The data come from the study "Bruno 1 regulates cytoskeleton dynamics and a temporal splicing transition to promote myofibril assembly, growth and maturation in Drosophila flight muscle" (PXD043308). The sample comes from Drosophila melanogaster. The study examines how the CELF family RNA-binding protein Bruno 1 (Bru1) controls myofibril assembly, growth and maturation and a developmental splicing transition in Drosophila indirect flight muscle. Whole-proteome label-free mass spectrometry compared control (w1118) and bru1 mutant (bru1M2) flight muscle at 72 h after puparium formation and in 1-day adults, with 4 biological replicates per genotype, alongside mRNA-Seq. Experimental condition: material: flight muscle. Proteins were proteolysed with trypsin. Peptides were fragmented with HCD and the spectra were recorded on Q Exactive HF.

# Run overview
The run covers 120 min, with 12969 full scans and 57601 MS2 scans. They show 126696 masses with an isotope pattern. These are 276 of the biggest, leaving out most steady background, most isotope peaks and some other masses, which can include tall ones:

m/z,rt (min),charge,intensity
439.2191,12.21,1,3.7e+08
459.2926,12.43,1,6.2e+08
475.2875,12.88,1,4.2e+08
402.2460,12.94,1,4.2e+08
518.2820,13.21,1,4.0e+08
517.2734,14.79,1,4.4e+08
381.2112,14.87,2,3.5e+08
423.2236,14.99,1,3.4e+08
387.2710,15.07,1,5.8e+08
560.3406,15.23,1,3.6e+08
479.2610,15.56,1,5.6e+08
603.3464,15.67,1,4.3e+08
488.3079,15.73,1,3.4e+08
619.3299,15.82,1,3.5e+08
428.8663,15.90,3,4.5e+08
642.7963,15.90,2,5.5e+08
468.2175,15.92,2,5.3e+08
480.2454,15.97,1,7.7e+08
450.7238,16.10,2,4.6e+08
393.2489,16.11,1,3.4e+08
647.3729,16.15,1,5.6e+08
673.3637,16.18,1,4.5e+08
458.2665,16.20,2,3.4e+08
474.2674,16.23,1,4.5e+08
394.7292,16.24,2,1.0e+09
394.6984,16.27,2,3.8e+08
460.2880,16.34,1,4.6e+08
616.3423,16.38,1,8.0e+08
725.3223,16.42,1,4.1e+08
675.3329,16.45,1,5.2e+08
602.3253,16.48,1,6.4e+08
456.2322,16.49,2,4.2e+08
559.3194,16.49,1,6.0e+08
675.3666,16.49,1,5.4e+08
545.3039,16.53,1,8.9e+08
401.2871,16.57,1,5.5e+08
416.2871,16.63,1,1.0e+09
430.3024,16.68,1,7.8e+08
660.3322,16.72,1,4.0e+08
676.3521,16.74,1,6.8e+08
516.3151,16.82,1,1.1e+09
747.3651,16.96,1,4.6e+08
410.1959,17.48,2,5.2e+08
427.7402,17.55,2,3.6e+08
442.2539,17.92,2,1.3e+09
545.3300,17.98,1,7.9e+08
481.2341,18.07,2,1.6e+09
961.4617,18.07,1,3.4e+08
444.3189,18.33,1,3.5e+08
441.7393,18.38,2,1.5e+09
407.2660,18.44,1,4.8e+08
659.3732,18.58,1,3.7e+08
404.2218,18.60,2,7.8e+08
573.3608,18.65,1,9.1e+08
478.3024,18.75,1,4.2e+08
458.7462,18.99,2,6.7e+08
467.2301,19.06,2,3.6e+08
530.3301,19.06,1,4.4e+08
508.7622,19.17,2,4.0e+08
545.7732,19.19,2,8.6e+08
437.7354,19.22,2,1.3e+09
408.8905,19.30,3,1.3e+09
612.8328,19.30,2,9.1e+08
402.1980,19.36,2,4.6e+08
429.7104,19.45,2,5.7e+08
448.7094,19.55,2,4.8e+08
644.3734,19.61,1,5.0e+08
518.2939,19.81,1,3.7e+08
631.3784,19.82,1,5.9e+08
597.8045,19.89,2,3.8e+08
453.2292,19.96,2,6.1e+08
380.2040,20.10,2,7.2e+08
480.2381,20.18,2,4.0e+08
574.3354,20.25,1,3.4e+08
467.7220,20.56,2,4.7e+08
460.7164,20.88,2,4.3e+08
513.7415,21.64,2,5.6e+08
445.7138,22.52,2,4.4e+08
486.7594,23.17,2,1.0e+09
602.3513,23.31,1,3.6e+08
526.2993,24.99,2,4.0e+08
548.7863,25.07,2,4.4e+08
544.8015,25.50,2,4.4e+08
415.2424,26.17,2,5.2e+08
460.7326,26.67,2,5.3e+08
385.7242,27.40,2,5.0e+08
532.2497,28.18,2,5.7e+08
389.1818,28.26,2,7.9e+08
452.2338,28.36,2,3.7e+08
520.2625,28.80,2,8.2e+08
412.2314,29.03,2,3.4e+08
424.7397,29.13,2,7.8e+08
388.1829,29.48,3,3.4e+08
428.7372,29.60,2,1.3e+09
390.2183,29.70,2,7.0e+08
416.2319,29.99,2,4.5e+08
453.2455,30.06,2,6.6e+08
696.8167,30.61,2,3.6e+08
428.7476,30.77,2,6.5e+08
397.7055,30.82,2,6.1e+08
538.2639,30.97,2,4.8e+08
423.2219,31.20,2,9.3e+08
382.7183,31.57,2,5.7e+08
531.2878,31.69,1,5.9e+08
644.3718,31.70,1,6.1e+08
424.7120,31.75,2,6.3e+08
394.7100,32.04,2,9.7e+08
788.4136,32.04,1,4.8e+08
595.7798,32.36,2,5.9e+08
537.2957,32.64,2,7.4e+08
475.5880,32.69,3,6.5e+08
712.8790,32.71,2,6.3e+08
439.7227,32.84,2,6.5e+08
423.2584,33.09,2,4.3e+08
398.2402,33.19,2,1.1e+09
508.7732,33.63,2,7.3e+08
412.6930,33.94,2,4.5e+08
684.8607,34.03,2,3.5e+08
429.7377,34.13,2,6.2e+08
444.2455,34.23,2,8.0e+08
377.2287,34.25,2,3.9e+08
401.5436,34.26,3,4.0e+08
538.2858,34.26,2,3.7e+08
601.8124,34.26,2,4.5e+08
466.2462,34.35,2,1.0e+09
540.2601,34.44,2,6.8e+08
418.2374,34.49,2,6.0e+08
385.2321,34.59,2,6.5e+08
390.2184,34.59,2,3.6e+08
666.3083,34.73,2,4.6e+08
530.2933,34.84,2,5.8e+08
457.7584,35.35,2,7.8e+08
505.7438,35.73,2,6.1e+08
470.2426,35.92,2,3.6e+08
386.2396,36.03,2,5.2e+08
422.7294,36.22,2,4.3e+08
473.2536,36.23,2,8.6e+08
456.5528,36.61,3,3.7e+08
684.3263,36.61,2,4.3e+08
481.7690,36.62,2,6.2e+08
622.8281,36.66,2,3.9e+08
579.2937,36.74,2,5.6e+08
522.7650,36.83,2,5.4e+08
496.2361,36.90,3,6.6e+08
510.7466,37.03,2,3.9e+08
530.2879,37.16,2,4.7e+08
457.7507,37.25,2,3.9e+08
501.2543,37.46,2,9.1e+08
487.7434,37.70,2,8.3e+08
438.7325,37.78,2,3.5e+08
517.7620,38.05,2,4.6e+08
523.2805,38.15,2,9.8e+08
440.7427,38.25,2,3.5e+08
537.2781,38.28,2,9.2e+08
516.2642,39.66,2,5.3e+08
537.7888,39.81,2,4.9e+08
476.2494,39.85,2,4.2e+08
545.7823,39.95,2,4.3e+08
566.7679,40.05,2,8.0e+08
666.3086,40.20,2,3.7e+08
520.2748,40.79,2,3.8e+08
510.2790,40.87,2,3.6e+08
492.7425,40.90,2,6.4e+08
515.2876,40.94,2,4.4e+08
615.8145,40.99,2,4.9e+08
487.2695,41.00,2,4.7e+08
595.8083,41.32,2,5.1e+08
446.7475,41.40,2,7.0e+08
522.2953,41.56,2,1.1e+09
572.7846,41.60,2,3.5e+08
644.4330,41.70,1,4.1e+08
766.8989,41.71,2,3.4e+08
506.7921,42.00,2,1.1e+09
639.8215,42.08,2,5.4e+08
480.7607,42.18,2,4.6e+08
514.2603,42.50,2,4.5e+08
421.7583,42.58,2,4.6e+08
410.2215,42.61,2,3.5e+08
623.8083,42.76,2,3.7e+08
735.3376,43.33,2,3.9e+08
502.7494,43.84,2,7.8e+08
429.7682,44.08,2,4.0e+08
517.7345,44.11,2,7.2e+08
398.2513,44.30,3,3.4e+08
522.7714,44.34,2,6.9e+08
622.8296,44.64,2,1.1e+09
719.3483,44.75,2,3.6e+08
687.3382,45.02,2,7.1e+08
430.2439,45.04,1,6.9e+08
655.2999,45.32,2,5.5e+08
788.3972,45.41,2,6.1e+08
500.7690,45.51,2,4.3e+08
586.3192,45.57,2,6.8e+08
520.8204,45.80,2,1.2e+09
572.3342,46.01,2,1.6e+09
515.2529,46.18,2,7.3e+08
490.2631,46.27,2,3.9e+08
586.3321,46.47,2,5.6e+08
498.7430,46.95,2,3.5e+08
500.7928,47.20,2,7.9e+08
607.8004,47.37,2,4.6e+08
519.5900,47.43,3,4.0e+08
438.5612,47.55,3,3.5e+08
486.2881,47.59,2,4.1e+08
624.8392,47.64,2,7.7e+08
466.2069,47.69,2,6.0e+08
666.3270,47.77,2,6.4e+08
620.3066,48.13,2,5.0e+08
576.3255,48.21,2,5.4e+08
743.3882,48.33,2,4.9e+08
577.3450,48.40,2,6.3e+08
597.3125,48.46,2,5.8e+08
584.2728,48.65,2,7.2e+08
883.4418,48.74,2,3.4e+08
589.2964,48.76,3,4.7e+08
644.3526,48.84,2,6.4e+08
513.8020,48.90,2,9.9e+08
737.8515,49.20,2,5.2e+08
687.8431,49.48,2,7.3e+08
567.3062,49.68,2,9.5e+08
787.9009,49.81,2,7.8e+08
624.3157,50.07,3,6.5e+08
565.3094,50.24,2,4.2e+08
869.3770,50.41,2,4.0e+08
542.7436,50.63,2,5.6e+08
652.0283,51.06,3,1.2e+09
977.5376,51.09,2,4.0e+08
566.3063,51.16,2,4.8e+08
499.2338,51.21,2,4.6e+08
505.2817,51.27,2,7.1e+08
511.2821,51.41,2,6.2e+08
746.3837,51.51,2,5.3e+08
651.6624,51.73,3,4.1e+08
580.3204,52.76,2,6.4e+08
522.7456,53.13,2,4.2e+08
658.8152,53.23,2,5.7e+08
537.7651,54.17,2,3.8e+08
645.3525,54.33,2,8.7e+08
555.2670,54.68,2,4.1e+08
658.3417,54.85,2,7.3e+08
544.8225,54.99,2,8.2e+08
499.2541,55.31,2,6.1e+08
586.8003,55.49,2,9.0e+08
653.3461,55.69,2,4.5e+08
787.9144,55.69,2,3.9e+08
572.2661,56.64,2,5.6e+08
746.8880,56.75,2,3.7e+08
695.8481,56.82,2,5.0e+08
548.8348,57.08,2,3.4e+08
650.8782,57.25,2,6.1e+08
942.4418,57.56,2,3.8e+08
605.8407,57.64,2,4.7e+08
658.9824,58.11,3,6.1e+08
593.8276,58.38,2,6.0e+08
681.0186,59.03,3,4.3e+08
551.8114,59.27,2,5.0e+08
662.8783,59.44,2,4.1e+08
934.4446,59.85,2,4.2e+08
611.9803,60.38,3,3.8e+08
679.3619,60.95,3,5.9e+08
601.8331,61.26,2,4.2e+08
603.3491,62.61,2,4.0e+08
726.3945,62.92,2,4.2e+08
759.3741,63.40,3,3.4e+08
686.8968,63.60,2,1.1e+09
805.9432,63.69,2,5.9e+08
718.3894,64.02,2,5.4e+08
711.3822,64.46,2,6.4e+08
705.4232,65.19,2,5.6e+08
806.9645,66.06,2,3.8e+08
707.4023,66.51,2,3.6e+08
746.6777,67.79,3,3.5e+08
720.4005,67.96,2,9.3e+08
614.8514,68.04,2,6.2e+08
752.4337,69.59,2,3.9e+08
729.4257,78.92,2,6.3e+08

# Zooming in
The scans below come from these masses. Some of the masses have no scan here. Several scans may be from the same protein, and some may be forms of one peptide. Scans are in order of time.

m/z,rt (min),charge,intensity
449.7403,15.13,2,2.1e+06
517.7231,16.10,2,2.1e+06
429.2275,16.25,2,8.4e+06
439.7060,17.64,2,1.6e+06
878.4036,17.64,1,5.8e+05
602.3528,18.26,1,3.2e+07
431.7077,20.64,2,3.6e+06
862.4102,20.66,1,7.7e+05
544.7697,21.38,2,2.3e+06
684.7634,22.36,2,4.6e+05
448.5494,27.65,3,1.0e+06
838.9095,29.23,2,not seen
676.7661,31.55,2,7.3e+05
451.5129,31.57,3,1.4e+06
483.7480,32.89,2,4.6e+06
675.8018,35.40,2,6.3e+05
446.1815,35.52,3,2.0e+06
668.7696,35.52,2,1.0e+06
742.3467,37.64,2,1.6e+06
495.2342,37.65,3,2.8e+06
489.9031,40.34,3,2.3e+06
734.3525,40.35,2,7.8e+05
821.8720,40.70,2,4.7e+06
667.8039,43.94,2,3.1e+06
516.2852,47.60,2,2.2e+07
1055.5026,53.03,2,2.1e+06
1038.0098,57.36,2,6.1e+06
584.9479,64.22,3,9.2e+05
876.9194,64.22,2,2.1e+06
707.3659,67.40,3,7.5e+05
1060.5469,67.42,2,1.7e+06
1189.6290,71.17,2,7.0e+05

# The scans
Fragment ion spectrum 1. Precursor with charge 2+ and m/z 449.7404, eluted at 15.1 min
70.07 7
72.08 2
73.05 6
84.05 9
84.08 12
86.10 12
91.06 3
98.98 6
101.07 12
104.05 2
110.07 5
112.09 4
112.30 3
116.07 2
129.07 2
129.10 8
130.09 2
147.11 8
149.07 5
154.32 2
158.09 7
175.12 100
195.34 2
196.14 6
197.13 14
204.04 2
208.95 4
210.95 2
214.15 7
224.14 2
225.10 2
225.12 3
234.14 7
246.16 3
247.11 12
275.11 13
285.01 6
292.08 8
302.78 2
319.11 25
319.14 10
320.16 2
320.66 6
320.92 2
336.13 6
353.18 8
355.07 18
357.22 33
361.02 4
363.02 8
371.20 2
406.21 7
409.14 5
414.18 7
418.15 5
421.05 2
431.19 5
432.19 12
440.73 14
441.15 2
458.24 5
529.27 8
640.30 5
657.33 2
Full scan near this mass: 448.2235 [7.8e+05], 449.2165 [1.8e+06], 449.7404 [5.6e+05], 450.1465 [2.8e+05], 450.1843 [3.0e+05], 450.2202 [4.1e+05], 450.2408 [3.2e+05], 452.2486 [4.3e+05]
Peaks accounted for: 84.05 Q-NH3 immonium, 84.08 K-NH3 immonium, 86.10 L/I immonium, 101.07 a1+, 110.07 H immonium, 129.10 y1-H2O+, 130.09 y1-NH3+, 147.11 y1+, 214.15 a2+, 224.14 b2-H2O+, 225.12 b2-NH3+, 234.14 y2+, 320.66 y6-NH3++, 353.18 b3-NH3+, 371.20 y3+, 440.73 parent-H2O++, 458.24 y4+, 529.27 y5+, 640.30 y6-NH3+, 657.33 y6+
Best hit: QLQASHSK, 99%
Source protein: Limpet, isoform K (Lmpt, Q7KUQ6)

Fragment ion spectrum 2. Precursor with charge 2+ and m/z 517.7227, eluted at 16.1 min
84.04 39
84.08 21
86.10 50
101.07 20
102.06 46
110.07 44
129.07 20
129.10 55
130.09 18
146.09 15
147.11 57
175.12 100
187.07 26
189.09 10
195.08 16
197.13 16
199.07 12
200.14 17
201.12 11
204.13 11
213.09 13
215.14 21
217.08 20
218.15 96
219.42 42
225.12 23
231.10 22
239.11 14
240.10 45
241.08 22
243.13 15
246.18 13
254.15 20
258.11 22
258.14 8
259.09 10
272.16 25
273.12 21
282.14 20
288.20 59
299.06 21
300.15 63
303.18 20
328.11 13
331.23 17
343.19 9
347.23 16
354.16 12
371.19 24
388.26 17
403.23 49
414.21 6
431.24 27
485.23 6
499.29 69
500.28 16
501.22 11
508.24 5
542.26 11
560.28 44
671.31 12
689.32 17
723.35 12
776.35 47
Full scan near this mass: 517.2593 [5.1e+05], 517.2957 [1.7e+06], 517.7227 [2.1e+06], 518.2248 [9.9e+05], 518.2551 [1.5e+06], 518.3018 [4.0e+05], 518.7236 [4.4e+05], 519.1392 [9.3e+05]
Peaks accounted for: 84.04 E-H2O immonium, 101.07 Q immonium, 102.06 a1+, 175.12 y1+, 231.10 a2+, 241.08 b2-H2O+, 259.09 b2+, 303.18 y2+, 328.11 b3-H2O+, 414.21 y3-NH3+, 431.24 y3+, 542.26 y4-H2O+, 560.28 y4+, 671.31 y5-H2O+, 689.32 y5+, 776.35 y6+
Best hit: EESEEQQR, 99%
Source protein: Limpet, isoform K (Lmpt, Q7KUQ6)

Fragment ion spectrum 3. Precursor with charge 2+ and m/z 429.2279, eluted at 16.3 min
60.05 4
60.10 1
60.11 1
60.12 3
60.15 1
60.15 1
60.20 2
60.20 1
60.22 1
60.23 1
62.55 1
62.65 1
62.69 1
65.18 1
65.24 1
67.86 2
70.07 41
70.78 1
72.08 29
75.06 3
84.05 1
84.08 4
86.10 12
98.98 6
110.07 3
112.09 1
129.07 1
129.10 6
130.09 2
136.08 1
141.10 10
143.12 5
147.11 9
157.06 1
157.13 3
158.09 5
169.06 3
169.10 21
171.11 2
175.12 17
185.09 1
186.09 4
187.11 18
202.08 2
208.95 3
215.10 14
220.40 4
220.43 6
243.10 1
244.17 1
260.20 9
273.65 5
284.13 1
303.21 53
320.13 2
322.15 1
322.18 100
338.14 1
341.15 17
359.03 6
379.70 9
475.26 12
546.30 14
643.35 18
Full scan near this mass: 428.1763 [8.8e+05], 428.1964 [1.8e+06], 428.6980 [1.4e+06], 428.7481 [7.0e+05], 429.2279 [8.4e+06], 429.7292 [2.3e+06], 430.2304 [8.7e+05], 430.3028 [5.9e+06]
Peaks accounted for: 70.07 P immonium, 72.08 V immonium, 84.08 K-NH3 immonium, 112.09 R-NH3 immonium, 129.07 AG internal, 141.10 PA-CO internal, 158.09 y1-NH3+, 169.10 PA internal, 175.12 y1+, 187.11 a2+, 215.10 b2+, 273.65 y5++, 284.13 DPA internal, 303.21 y2+, 322.18 y6++, 341.15 DPAG internal, 379.70 y7++, 475.26 y4+, 546.30 y5+, 643.35 y6+
Best hit: VDPAGDKR, 99%
Source protein: Limpet, isoform K (Lmpt, Q7KUQ6)

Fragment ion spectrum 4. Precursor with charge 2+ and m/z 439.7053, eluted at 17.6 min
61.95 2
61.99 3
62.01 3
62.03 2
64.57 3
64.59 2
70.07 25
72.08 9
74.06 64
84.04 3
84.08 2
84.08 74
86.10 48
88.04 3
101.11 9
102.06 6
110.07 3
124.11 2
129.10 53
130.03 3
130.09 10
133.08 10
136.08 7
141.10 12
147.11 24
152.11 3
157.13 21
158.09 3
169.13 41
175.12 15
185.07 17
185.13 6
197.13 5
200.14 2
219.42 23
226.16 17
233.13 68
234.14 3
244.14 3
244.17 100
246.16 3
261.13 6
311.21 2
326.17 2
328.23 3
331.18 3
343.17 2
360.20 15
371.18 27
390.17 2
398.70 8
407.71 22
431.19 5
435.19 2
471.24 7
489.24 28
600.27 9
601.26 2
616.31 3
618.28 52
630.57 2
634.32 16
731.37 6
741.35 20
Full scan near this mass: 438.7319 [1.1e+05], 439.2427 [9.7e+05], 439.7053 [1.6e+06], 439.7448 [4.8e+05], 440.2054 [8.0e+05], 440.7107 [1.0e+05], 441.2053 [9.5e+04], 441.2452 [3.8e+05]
Peaks accounted for: 84.04 E-H2O immonium, 86.10 L/I immonium, 102.06 E immonium, 158.09 y1-NH3+, 175.12 y1+, 197.13 b2-CH4SO+, 233.13 a2+, 246.16 y2+, 261.13 b2+, 326.17 b3-CH4SO+, 343.17 y3-NH3+, 360.20 y3+, 390.17 b3+, 407.71 parent-CH4SO++, 431.19 parent-NH3++, 489.24 y4+, 600.27 y5-H2O+, 601.26 y5-NH3+, 618.28 y5+, 731.37 y6+
Best hit: M(ox)IEENAR, 99%
Source protein: Limpet, isoform K (Lmpt, Q7KUQ6)

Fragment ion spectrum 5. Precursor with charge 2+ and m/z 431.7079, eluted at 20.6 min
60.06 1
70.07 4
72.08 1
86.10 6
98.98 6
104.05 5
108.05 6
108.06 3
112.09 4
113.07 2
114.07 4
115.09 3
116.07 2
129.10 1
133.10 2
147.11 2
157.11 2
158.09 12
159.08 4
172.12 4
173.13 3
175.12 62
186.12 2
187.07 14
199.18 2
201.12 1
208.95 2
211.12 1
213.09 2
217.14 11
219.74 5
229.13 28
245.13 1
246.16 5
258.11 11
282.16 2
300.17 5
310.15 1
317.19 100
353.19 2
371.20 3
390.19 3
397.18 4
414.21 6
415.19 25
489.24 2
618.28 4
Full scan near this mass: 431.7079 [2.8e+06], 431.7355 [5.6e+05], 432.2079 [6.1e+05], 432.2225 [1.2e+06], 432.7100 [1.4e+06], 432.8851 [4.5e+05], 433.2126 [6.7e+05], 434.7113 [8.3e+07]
Compared with scan 4, this peptide measures about 15.99 Da lighter. Shared peaks include that scan's y1+, y2+, y4+ and y5+. Moved by the same mass: that scan's b2+ to 245.13.
Peaks accounted for: 86.10 L/I immonium, 104.05 M immonium, 112.09 R-NH3 immonium, 157.11 y1-H2O+, 158.09 y1-NH3+, 175.12 y1+, 217.14 a2+, 229.13 y2-NH3+, 245.13 b2+, 246.16 y2+, 489.24 y4+, 618.28 y5+
Best hit: MIEENAR, 85%
Source protein: Limpet, isoform K (Lmpt, Q7KUQ6)

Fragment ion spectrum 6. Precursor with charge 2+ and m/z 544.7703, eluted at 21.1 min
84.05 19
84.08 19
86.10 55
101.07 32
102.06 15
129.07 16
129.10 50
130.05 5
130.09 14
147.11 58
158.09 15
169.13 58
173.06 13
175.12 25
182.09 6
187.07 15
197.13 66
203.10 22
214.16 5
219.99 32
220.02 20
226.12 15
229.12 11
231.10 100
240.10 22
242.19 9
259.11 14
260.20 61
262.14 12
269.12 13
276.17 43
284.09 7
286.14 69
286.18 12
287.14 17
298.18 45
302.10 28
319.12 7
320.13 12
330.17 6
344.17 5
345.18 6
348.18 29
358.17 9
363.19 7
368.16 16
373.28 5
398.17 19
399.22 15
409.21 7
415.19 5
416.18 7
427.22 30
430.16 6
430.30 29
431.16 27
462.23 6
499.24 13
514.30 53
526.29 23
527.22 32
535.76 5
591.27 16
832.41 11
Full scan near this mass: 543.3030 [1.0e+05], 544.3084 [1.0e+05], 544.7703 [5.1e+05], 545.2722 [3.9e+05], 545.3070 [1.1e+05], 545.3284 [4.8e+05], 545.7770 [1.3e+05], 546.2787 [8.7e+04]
Peaks accounted for: 84.05 E-H2O immonium, 86.10 L/I immonium, 101.07 a1+, 102.06 E immonium, 158.09 y1-NH3+, 175.12 y1+, 240.10 b2-NH3+, 276.17 y2+, 287.14 y5-H2O++, 344.17 y6-NH3++, 368.16 b3-NH3+, 462.23 y4+, 535.76 parent-H2O++, 591.27 y5+, 832.41 y7+
Best hit: QQQIEADTR, 99%
Source protein: Limpet, isoform K (Lmpt, Q7KUQ6)

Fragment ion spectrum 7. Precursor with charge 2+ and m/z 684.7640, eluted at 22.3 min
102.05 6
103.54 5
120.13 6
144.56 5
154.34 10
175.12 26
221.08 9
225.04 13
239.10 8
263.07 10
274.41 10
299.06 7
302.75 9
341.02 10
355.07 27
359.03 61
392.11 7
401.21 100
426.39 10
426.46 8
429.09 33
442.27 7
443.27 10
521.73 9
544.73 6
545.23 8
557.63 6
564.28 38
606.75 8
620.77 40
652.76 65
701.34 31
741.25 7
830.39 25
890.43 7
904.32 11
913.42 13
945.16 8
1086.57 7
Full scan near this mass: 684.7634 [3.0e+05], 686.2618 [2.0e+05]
Peaks accounted for: 102.05 E immonium, 175.12 y1+, 263.07 b2+, 392.11 b3+, 401.21 y3+, 544.73 y8-H2O++, 564.28 y4+, 652.76 parent-CH4SO++, 701.34 y5+, 741.25 b6-CH4SO+, 830.39 y6+, 904.32 b7-CH4SO+, 913.42 y7-CH4SO+
Best hit: M(ox)DEM(ox)EHYPER, 99%
Source protein: Limpet, isoform K (Lmpt, Q7KUQ6)

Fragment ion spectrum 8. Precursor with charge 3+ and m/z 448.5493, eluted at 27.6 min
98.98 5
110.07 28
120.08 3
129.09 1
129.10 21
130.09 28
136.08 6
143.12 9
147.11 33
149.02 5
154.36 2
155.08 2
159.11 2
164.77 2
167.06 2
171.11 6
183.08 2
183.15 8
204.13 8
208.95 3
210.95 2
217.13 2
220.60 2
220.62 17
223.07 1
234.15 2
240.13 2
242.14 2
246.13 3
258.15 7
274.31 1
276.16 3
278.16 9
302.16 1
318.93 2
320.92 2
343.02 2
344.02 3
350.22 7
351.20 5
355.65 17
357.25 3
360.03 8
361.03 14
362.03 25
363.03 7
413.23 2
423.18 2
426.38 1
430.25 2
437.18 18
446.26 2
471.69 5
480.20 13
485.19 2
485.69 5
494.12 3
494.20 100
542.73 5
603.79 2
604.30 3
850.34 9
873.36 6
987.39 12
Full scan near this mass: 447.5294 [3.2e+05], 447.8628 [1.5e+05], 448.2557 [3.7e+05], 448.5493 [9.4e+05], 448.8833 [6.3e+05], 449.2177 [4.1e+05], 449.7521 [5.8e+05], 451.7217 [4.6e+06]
Peaks accounted for: 110.07 H immonium, 129.10 y1-H2O+, 130.09 y1-NH3+, 136.08 Y immonium, 147.11 y1+, 355.65 b6++, 357.25 y3+, 437.18 b7++, 485.19 b8-H2O++, 485.69 b8-NH3++, 494.20 b8++, 542.73 b9++, 603.79 y10++, 987.39 b8+
Best hit: HGDREDYNPIK, 99%
Source protein: Limpet, isoform K (Lmpt, Q7KUQ6)

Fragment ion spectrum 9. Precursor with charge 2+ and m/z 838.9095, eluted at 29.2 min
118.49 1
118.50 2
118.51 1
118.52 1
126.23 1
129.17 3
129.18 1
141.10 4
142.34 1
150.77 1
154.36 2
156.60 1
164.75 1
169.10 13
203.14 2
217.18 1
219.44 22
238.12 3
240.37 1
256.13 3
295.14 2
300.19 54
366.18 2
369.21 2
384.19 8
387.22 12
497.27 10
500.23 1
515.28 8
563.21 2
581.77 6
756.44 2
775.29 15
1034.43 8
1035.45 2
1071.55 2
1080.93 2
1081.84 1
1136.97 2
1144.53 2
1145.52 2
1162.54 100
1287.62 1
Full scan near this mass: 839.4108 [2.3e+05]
Peaks accounted for: no assignments
Best hit: no peptide assigned

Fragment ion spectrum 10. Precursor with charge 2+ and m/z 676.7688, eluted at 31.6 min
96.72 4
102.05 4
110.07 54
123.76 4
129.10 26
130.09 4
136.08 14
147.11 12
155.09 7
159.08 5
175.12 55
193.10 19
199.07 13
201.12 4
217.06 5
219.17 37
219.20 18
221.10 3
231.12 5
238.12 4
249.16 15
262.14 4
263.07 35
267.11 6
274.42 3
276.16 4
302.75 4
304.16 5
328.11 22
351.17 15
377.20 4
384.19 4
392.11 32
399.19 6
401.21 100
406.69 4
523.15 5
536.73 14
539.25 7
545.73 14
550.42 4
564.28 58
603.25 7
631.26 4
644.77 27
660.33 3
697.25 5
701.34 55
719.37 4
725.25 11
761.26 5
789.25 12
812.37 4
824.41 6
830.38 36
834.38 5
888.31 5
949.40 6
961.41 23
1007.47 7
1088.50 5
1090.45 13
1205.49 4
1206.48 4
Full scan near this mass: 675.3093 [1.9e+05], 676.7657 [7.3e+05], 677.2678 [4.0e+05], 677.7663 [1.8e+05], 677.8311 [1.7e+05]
Compared with scan 7, the neutral mass is about 15.99 Da lighter. Shared peaks include scan 7's b2+, b3+, y1+, y3+, y4+, y5+ and y6+.
Peaks accounted for: 102.05 E immonium, 110.07 H immonium, 136.08 Y immonium, 175.12 y1+, 199.07 b2-CH4SO+, 263.07 b2+, 267.11 EH internal, 304.16 y2+, 328.11 b3-CH4SO+, 351.17 y5++, 384.19 y3-NH3+, 392.11 b3+, 401.21 y3+, 406.69 y6-H2O++, 523.15 b4+, 536.73 y8-H2O++, 545.73 y8++, 564.28 y4+, 603.25 y9++, 644.77 parent-CH4SO++, 701.34 y5+, 761.26 a6+, 789.25 b6+, 812.37 y6-H2O+, 830.38 y6+, 888.31 b7-CH4SO+, 961.41 y7+, 1090.45 y8+, 1205.49 y9+
Best hit: M(ox)DEMEHYPER, 99%
Source protein: Limpet, isoform K (Lmpt, Q7KUQ6)

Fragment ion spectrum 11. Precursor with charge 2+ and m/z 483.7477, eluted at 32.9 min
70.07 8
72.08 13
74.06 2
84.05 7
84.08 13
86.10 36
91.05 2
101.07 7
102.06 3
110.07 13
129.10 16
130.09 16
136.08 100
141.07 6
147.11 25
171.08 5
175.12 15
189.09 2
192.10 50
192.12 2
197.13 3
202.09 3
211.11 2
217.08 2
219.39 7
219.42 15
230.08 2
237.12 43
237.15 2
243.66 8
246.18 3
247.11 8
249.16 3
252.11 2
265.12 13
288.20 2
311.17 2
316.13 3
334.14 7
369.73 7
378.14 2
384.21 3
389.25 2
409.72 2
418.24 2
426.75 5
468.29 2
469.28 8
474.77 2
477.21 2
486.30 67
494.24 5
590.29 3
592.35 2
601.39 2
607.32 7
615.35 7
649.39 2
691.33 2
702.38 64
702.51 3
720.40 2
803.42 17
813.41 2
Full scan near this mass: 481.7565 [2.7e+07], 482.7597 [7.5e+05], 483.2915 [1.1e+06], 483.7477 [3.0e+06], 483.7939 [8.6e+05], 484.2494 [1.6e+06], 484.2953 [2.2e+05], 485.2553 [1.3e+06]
Peaks accounted for: 70.07 P immonium, 74.06 T immonium, 84.05 E-H2O immonium, 86.10 L/I immonium, 102.06 E immonium, 136.08 Y immonium, 171.08 TS-H2O internal, 175.12 y1+, 189.09 TS internal, 217.08 SE internal, 237.12 a2+, 243.66 y4++, 247.11 b2-H2O+, 265.12 b2+, 288.20 y2+, 334.14 b3-H2O+, 389.25 y3+, 468.29 y4-H2O+, 469.28 y4-NH3+, 486.30 y4+, 615.35 y5+, 702.38 y6+, 803.42 y7+
Best hit: YTSEPTLR, 99%
Source protein: Limpet, isoform K (Lmpt, Q7KUQ6)

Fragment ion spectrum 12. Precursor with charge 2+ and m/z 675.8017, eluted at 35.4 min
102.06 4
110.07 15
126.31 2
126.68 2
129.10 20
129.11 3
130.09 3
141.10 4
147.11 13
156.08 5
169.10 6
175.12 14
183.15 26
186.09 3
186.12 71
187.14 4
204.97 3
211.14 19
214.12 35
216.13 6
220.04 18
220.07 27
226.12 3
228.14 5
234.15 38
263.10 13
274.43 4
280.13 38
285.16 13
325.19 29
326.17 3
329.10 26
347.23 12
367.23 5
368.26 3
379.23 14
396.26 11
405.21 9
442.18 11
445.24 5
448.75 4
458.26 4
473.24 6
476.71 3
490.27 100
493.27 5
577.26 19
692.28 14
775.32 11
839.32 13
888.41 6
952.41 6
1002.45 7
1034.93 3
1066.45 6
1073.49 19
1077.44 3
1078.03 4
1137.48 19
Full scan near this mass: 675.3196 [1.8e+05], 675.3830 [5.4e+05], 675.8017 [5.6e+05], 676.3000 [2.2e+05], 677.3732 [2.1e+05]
Peaks accounted for: 102.06 E immonium, 129.11 R immonium, 175.12 y1+, 186.12 a2+, 214.12 b2+, 285.16 b3+, 405.21 y3+, 476.71 y8++, 577.26 y5+, 692.28 y6+, 775.32 y7-CH4SO+, 839.32 y7+, 888.41 y8-CH4SO+, 952.41 y8+, 1002.45 y9-CH4SO+, 1066.45 y9+, 1073.49 y10-CH4SO+, 1137.48 y10+
Best hit: NVANLM(ox)DGDTER, 99%
Source protein: Limpet, isoform K (Lmpt, Q7KUQ6)

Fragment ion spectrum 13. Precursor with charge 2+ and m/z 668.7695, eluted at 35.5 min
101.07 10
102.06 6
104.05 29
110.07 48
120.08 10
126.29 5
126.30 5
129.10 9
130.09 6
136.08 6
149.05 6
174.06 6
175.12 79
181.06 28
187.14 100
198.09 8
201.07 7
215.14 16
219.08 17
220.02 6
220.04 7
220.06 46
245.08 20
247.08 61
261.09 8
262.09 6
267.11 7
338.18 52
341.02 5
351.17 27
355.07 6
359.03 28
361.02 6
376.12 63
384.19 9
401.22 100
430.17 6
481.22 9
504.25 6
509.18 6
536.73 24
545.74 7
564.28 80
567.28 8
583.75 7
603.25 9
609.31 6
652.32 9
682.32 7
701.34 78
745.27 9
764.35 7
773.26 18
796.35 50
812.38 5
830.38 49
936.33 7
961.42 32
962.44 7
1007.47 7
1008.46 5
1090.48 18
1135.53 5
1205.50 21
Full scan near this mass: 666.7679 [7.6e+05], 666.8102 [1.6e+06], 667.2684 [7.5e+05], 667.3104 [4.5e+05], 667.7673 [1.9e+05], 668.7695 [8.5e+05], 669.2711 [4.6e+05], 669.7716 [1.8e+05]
Against scan 10, this peptide measures about 16.00 Da lighter. Shared peaks include scan 10's y4+, y5+, y5++, y6+, y7+, y8++, y9+ and y9++. Moved by the same mass: that scan's b2+ to 247.08, b3+ to 376.12, b6+ to 773.26.
Peaks accounted for: 102.06 E immonium, 104.05 M immonium, 110.07 H immonium, 136.08 Y immonium, 175.12 y1+, 219.08 a2+, 245.08 DE internal, 247.08 b2+, 261.09 EM internal, 267.11 EH internal, 351.17 y5++, 376.12 b3+, 384.19 y3-NH3+, 401.22 y3+, 481.22 y7++, 536.73 y8-H2O++, 545.74 y8++, 564.28 y4+, 603.25 y9++, 701.34 y5+, 745.27 a6+, 773.26 b6+, 812.38 y6-H2O+, 830.38 y6+, 936.33 b7+, 961.42 y7+, 1090.48 y8+, 1205.50 y9+
Best hit: MDEMEHYPER, 99%
Source protein: Limpet, isoform K (Lmpt, Q7KUQ6)

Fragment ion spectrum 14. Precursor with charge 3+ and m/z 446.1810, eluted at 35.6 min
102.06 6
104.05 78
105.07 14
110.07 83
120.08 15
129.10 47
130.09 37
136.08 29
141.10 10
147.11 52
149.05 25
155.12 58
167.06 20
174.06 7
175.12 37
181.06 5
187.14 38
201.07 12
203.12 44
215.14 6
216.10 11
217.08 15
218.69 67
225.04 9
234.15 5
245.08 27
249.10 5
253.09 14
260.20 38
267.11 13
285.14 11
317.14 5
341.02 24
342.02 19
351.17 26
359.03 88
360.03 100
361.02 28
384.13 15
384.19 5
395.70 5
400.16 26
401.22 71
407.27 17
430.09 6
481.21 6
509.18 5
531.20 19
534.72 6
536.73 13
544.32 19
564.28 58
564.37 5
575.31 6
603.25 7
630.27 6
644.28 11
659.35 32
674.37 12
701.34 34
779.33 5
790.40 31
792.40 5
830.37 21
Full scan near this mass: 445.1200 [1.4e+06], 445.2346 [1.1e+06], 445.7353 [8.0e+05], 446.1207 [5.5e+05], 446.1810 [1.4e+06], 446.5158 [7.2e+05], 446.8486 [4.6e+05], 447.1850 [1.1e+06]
The same neutral mass as scan 13, at another charge and at about the same time. The peaks in common include that scan's y1+, y3+, y4+, y5+, y5++, y6+, y7++ and y9++.
Peaks accounted for: 102.06 E immonium, 104.05 M immonium, 110.07 H immonium, 136.08 Y immonium, 175.12 y1+, 351.17 y5++, 384.19 y3-NH3+, 401.22 y3+, 481.21 y7++, 536.73 y8-H2O++, 564.28 y4+, 603.25 y9++, 701.34 y5+, 830.37 y6+
Best hit: MDEMEHYPER, 99%
Source protein: Limpet, isoform K (Lmpt, Q7KUQ6)
Likely co-fragmented peptide: VMDHFIK, charge 2, m/z 445.23; its peaks: 147.11 y1+, 260.20 y2+, 407.27 y3+, 544.32 y4+, 630.27 b5+, 659.35 y5+, 790.40 y6+

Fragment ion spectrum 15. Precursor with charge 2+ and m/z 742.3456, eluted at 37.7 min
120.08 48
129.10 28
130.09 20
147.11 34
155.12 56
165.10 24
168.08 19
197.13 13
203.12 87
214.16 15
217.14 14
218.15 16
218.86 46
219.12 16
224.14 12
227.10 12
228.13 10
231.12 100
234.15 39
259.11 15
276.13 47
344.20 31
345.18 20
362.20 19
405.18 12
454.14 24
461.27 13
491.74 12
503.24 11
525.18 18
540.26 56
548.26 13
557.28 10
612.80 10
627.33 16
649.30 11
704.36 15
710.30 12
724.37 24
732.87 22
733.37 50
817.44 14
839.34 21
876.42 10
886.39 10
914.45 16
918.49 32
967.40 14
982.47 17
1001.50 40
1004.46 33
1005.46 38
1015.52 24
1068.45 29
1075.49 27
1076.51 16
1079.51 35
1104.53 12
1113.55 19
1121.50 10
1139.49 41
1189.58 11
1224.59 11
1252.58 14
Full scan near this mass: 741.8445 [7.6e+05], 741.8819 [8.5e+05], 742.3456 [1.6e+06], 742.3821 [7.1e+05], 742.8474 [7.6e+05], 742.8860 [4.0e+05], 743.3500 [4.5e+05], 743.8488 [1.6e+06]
Peaks accounted for: 129.10 y1-H2O+, 130.09 y1-NH3+, 147.11 y1+, 203.12 a2+, 218.15 y2+, 231.12 b2+, 344.20 b3+, 710.30 y6+, 839.34 y7+, 967.40 y8+, 1004.46 y9-CH4SO+, 1005.46 y9-CH4SO+ M+1, 1068.45 y9+, 1075.49 y10-CH4SO+, 1139.49 y10+, 1252.58 y11+
Best hit: VMIATQEEM(ox)ESAK at M+1, 90%
Source protein: NADH dehydrogenase [ubiquinone] 1 beta subcomplex subunit 7 (ND-B18, Q9VXZ0)

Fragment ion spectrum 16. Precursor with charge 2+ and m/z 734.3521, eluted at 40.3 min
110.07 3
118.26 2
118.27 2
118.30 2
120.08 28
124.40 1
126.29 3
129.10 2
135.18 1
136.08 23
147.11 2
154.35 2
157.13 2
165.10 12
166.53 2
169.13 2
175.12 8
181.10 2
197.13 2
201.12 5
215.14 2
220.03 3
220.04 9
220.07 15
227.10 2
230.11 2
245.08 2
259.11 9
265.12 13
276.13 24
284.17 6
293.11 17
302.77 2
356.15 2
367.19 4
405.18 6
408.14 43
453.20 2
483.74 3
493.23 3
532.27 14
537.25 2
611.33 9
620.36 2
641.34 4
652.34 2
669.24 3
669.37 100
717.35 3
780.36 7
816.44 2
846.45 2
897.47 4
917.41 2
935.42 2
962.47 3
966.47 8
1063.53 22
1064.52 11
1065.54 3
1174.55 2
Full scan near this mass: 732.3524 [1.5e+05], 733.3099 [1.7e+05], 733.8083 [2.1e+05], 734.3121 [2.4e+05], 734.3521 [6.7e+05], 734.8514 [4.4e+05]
Peaks accounted for: 110.07 H immonium, 120.08 F immonium, 129.10 y1-H2O+, 147.11 y1+, 259.11 b2-NH3+, 276.13 b2+, 284.17 y2+, 356.15 PEE internal, 405.18 b3+, 453.20 EPPE internal, 483.74 y8++, 532.27 y9++, 611.33 y5+, 966.47 y8+, 1063.53 y9+, 1174.55 y10-H2O+
Best hit: FQEPPEEPMVHK, 99%
Source protein: Limpet, isoform K (Lmpt, Q7KUQ6)

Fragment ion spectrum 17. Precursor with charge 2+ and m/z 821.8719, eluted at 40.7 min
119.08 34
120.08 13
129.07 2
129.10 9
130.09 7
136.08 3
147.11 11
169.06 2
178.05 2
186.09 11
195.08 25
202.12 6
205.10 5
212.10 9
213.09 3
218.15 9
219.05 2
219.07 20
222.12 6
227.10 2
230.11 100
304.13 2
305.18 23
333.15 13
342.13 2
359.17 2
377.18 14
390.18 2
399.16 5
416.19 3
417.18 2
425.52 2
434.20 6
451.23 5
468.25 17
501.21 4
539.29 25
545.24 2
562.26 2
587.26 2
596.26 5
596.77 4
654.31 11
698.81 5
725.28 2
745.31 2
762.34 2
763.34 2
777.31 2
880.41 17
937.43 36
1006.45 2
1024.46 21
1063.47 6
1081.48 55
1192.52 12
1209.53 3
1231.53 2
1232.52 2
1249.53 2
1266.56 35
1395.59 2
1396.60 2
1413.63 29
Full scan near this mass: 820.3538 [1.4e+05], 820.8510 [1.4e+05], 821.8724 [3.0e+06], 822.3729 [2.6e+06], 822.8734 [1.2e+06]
Peaks accounted for: 120.08 F immonium, 129.10 y1-H2O+, 130.09 y1-NH3+, 136.08 Y immonium, 147.11 y1+, 186.09 GQ internal, 202.12 a2+, 205.10 FG internal, 212.10 b2-H2O+, 213.09 b2-NH3+, 218.15 y2+, 227.10 PE internal, 230.11 b2+, 305.18 y3+, 333.15 QFG internal, 359.17 b3-H2O+, 377.18 b3+, 390.18 FGQG internal, 416.19 b4-H2O+, 417.18 b4-NH3+, 434.20 b4+, 468.25 y4+, 539.29 y5+, 545.24 b5-NH3+, 562.26 b5+, 654.31 y6+, 698.81 y14-NH3++, 762.34 y15-H2O++, 763.34 b8+, 880.41 y8+, 937.43 y9+, 1006.45 y10-H2O+, 1024.46 y10+, 1063.47 y11-H2O+, 1081.48 y11+, 1192.52 y12-NH3+, 1209.53 y12+, 1249.53 y13-NH3+, 1266.56 y13+, 1396.60 y14-NH3+, 1413.63 y14+
Best hit: TQFGQGSGPEDAYSAK, 99%
Source protein: Limpet, isoform K (Lmpt, Q7KUQ6)

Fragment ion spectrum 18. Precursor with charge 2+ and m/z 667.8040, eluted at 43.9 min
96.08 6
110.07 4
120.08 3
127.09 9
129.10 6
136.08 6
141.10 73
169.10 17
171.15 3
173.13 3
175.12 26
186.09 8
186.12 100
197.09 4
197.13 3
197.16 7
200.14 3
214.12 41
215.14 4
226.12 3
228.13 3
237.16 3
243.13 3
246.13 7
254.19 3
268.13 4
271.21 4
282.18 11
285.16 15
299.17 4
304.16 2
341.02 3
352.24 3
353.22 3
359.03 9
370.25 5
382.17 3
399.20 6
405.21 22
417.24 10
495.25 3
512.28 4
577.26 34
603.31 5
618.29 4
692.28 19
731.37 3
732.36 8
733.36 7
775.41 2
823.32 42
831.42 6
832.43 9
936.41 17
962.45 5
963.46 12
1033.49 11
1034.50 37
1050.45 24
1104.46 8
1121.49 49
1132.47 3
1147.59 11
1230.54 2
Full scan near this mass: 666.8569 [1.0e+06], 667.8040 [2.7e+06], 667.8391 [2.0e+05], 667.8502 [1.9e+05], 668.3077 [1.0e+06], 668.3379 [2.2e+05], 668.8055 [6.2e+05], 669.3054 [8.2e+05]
Compared with scan 12, this peptide measures about 16.00 Da lighter. The peaks in common include scan 12's b2+, b3+, y1+, y3+, y5+ and y6+. Shifted by that mass: that scan's y7+ to 823.32, y8+ to 936.41, y9+ to 1050.45, y10+ to 1121.49.
Peaks accounted for: 175.12 y1+, 186.09 AN internal, 186.12 a2+, 197.09 b2-NH3+, 200.14 NL-CO internal, 214.12 b2+, 228.13 NL internal, 268.13 b3-NH3+, 285.16 b3+, 299.17 ANL internal, 304.16 y2+, 382.17 b4-NH3+, 399.20 b4+, 405.21 y3+, 495.25 b5-NH3+, 512.28 b5+, 577.26 y5+, 692.28 y6+, 823.32 y7+, 936.41 y8+, 1050.45 y9+, 1104.46 y10-NH3+, 1121.49 y10+
Best hit: NVANLMDGDTER, 99%
Source protein: Limpet, isoform K (Lmpt, Q7KUQ6)

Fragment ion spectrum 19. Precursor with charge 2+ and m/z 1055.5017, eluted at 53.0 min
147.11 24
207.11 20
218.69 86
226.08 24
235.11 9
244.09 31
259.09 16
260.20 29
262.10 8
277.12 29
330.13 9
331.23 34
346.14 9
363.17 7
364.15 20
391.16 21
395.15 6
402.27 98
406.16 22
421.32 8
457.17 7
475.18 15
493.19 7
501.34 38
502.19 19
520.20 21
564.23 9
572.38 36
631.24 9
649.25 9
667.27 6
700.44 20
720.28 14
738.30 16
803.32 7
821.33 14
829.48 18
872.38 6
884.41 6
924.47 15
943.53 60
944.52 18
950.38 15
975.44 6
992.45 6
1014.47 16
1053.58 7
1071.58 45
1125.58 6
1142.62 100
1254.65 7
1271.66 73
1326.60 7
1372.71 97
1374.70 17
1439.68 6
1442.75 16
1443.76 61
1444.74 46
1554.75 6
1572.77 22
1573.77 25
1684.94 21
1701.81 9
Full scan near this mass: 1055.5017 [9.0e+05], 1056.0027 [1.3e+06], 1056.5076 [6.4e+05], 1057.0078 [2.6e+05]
Peaks accounted for: 147.11 y1+, 207.11 SF-CO internal, 235.11 SF internal, 244.09 b3-H2O+, 259.09 EE internal, 260.20 y2+, 262.10 b3+, 277.12 FE internal, 330.13 EEA internal, 331.23 y3+, 346.14 SFE-H2O internal, 364.15 SFE internal, 391.16 b4-H2O+, 402.27 y4+, 406.16 FEE internal, 493.19 SFEE internal, 501.34 y5+, 520.20 b5-H2O+, 572.38 y6+, 649.25 b6-H2O+, 700.44 y7+, 720.28 b7-H2O+, 738.30 b7+, 821.33 b8-H2O+, 829.48 y8+, 943.53 y9+, 950.38 b9-H2O+, 1053.58 y10-H2O+, 1071.58 y10+, 1125.58 y11-NH3+, 1142.62 y11+, 1271.66 y12+, 1372.71 y13+, 1443.76 y14+, 1572.77 y15+, 1573.77 y15+ M+1, 1701.81 y16+
Best hit: SSSFEEATEAQNEQAVAALK, 99%
Source protein: Limpet, isoform K (Lmpt, Q7KUQ6)

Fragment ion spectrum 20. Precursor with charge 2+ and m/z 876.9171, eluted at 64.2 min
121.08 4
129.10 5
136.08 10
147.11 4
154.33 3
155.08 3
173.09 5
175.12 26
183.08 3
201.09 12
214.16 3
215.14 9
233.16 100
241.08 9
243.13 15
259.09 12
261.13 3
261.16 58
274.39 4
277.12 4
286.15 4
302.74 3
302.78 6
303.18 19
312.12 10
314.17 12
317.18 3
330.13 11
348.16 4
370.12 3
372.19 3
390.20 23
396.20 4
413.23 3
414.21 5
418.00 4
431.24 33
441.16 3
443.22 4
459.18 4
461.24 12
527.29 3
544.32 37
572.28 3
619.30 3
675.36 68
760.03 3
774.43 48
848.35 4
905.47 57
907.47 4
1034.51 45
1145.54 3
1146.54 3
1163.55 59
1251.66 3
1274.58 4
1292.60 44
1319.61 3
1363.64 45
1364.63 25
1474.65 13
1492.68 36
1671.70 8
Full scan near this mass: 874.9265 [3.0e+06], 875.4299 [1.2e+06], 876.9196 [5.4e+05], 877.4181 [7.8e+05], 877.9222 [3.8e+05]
Peaks accounted for: 173.09 EA-CO internal, 175.12 y1+, 183.08 EA-H2O internal, 201.09 EA internal, 215.14 LE-CO internal, 233.16 a2+, 241.08 EE-H2O internal, 243.13 LE internal, 259.09 EE internal, 261.16 b2+, 286.15 y2-NH3+, 303.18 y2+, 312.12 EAE-H2O internal, 314.17 LEA internal, 330.13 EAE internal, 390.20 b3+, 413.23 y3-H2O+, 414.21 y3-NH3+, 431.24 y3+, 443.22 LEAE internal, 461.24 b4+, 527.29 y4-NH3+, 544.32 y4+, 572.28 b5-H2O+, 675.36 y5+, 774.43 y6+, 905.47 y7+, 1034.51 y8+, 1145.54 y9-H2O+, 1146.54 y9-H2O+ M+1, 1163.55 y9+, 1274.58 y10-H2O+, 1292.60 y10+, 1363.64 y11+, 1492.68 y12+
Best hit: FLEAEEEMVMLQQR, 99%
Source protein: Limpet, isoform K (Lmpt, Q7KUQ6)

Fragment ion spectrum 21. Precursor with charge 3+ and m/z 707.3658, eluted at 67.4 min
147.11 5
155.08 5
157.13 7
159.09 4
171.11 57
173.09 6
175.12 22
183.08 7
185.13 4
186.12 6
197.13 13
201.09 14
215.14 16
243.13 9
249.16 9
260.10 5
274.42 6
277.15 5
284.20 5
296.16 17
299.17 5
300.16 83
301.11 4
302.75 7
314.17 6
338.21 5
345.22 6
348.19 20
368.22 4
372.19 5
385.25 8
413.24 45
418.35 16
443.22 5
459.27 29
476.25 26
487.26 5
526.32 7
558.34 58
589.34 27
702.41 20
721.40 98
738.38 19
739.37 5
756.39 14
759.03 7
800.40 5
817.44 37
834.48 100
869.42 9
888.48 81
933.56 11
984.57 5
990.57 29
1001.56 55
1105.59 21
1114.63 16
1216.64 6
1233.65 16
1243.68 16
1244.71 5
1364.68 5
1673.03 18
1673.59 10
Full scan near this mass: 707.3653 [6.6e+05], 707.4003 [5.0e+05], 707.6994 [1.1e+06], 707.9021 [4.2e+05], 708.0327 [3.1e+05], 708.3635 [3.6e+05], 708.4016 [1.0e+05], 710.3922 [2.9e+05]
Peaks accounted for: 157.13 AL-CO internal, 173.09 a2+, 175.12 y1+, 183.08 b2-H2O+, 185.13 AL internal, 201.09 b2+, 249.16 LY-CO internal, 260.10 MQ internal, 277.15 LY internal, 296.16 b3-H2O+, 301.11 QDG internal, 314.17 b3+, 345.22 y3+, 372.19 GTNV internal, 459.27 y4+, 558.34 y5+, 721.40 y6+, 738.38 b8-H2O+, 739.37 b8-NH3+, 756.39 b8+, 817.44 y7-NH3+, 834.48 y7+, 869.42 b9-H2O+, 933.56 y8+, 990.57 y9+, 1105.59 y10+, 1216.64 y11-NH3+, 1233.65 y11+, 1364.68 y12+
Best hit: EALAGTNVMQDGVLYVNGIR, 99%
Source protein: Limpet, isoform K (Lmpt, Q7KUQ6)
Likely co-fragmented peptide: AVEILADIIQNSK, charge 2, m/z 707.40; its peaks: 147.11 y1+, 171.11 b2+, 300.16 b3+, 348.19 y3+, 413.24 b4+, 476.25 y4+, 526.32 b5+, 702.41 y6+, 888.48 y8+, 1001.56 y9+, 1243.68 y11+

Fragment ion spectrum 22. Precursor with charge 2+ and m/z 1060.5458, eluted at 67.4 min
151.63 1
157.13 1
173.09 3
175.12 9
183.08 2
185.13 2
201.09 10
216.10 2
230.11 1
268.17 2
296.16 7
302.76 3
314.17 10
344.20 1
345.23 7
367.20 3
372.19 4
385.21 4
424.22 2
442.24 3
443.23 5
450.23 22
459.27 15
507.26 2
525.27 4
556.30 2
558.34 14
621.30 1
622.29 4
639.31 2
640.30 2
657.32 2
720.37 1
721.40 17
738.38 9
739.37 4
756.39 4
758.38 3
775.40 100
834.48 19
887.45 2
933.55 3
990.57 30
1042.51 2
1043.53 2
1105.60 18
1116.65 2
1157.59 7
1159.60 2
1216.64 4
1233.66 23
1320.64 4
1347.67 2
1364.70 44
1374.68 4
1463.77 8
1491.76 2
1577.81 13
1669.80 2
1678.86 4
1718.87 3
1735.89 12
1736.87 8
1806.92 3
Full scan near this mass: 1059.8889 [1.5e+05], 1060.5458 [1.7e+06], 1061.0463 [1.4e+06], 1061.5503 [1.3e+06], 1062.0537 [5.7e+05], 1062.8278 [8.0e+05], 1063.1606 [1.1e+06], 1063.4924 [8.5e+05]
The same neutral mass as scan 21, at another charge and at about the same time. Shared peaks include that scan's y5+, y6+, y7+, y8+, y9+, y10+, y11+ and y12+.
Peaks accounted for: 157.13 AL-CO internal, 173.09 a2+, 175.12 y1+, 183.08 b2-H2O+, 185.13 AL internal, 201.09 b2+, 216.10 TN internal, 230.11 AGT internal, 296.16 b3-H2O+, 314.17 b3+, 345.23 y3+, 367.20 b4-H2O+, 372.19 GTNV internal, 385.21 b4+, 424.22 b5-H2O+, 442.24 y4-NH3+, 459.27 y4+, 525.27 b6-H2O+, 558.34 y5+, 639.31 b7-H2O+, 640.30 b7-NH3+, 657.32 b7+, 721.40 y6+, 738.38 b8-H2O+, 756.39 b8+, 834.48 y7+, 933.55 y8+, 990.57 y9+, 1105.60 y10+, 1216.64 y11-NH3+, 1233.66 y11+, 1347.67 y12-NH3+, 1364.70 y12+, 1463.77 y13+, 1577.81 y14+, 1678.86 y15+, 1735.89 y16+, 1806.92 y17+
Best hit: EALAGTNVMQDGVLYVNGIR, 99%
Source protein: Limpet, isoform K (Lmpt, Q7KUQ6)

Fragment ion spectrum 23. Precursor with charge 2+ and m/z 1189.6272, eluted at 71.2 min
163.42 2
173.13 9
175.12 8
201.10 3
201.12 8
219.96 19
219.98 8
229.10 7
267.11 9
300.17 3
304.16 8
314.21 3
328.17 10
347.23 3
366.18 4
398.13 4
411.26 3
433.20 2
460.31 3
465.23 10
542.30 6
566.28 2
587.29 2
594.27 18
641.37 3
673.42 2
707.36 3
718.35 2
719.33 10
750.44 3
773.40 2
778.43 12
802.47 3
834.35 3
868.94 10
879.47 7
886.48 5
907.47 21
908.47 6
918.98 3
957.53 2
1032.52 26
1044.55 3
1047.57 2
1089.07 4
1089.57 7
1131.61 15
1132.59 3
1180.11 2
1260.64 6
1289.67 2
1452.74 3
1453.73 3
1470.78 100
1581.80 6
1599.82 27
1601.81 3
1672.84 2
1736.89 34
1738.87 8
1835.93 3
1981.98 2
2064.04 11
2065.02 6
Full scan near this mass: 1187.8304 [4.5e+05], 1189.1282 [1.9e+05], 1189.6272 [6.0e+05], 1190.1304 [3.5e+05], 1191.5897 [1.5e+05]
Peaks accounted for: 173.13 a2+, 175.12 y1+, 201.10 PM-CO internal, 201.12 b2+, 229.10 PM internal, 267.11 HE internal, 304.16 y2+, 314.21 b3+, 328.17 PMV internal, 366.18 VHE internal, 411.26 b4+, 433.20 y3+, 465.23 PMVH internal, 542.30 b5+, 594.27 PMVHE internal, 641.37 b6+, 750.44 a7+, 773.40 y7+, 778.43 b7+, 868.94 y16++, 879.47 a8+, 886.48 y8+, 907.47 b8+, 957.53 y9+, 1032.52 y19++, 1044.55 y10+, 1089.07 y20++, 1089.57 y20++ M+1, 1131.61 y11+, 1180.11 parent-H2O++, 1260.64 y12+, 1453.73 y14-NH3+, 1470.78 y14+, 1581.80 y15-H2O+, 1599.82 y15+, 1736.89 y16+, 1835.93 y17+, 2064.04 y19+
Best hit: SILPMVHEPLESSALGAVLEER at M+1, 99%
Source protein: Limpet, isoform K (Lmpt, Q7KUQ6)

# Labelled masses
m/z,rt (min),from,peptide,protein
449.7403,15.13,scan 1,QLQASHSK,Lmpt
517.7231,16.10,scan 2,EESEEQQR,Lmpt
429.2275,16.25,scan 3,VDPAGDKR,Lmpt
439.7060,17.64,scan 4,M(ox)IEENAR,Lmpt
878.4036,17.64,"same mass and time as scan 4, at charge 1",M(ox)IEENAR,Lmpt
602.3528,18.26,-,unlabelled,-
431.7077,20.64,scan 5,MIEENAR,Lmpt
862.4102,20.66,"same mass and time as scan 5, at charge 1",MIEENAR,Lmpt
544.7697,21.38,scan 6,QQQIEADTR,Lmpt
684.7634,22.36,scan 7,M(ox)DEM(ox)EHYPER,Lmpt
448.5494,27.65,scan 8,HGDREDYNPIK,Lmpt
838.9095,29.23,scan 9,unlabelled,-
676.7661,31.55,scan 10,M(ox)DEMEHYPER,Lmpt
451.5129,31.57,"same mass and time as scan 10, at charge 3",M(ox)DEMEHYPER,Lmpt
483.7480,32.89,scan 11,YTSEPTLR,Lmpt
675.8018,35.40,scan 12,NVANLM(ox)DGDTER,Lmpt
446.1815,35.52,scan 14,MDEMEHYPER,Lmpt
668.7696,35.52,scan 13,MDEMEHYPER,Lmpt
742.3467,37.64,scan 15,VMIATQEEM(ox)ESAK at M+1,ND-B18
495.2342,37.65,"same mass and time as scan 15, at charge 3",VMIATQEEM(ox)ESAK at M+1,ND-B18
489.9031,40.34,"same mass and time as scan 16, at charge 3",FQEPPEEPMVHK,Lmpt
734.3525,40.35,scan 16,FQEPPEEPMVHK,Lmpt
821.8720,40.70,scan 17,TQFGQGSGPEDAYSAK,Lmpt
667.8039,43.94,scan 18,NVANLMDGDTER,Lmpt
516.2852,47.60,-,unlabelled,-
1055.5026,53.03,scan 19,SSSFEEATEAQNEQAVAALK,Lmpt
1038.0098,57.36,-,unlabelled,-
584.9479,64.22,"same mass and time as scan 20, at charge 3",FLEAEEEMVMLQQR,Lmpt
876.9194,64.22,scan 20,FLEAEEEMVMLQQR,Lmpt
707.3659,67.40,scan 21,EALAGTNVMQDGVLYVNGIR,Lmpt
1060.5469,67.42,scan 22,EALAGTNVMQDGVLYVNGIR,Lmpt
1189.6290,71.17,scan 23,SILPMVHEPLESSALGAVLEER at M+1,Lmpt

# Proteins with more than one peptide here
- Scans 1, 2, 3, 4, 5, 6, 7, 8, 10, 11, 12, 13, 14, 16, 17, 18, 19, 20, 21, 22 and 23: 15 peptides of Limpet, isoform K (Lmpt, Q7KUQ6). These scans cover residues 75-102, 112-120, 142-149, 337-343, 345-366, 392-403, 406-421, 543-561, 645-664, 717-726, 796-807 and 861-882 of its 2147 residues.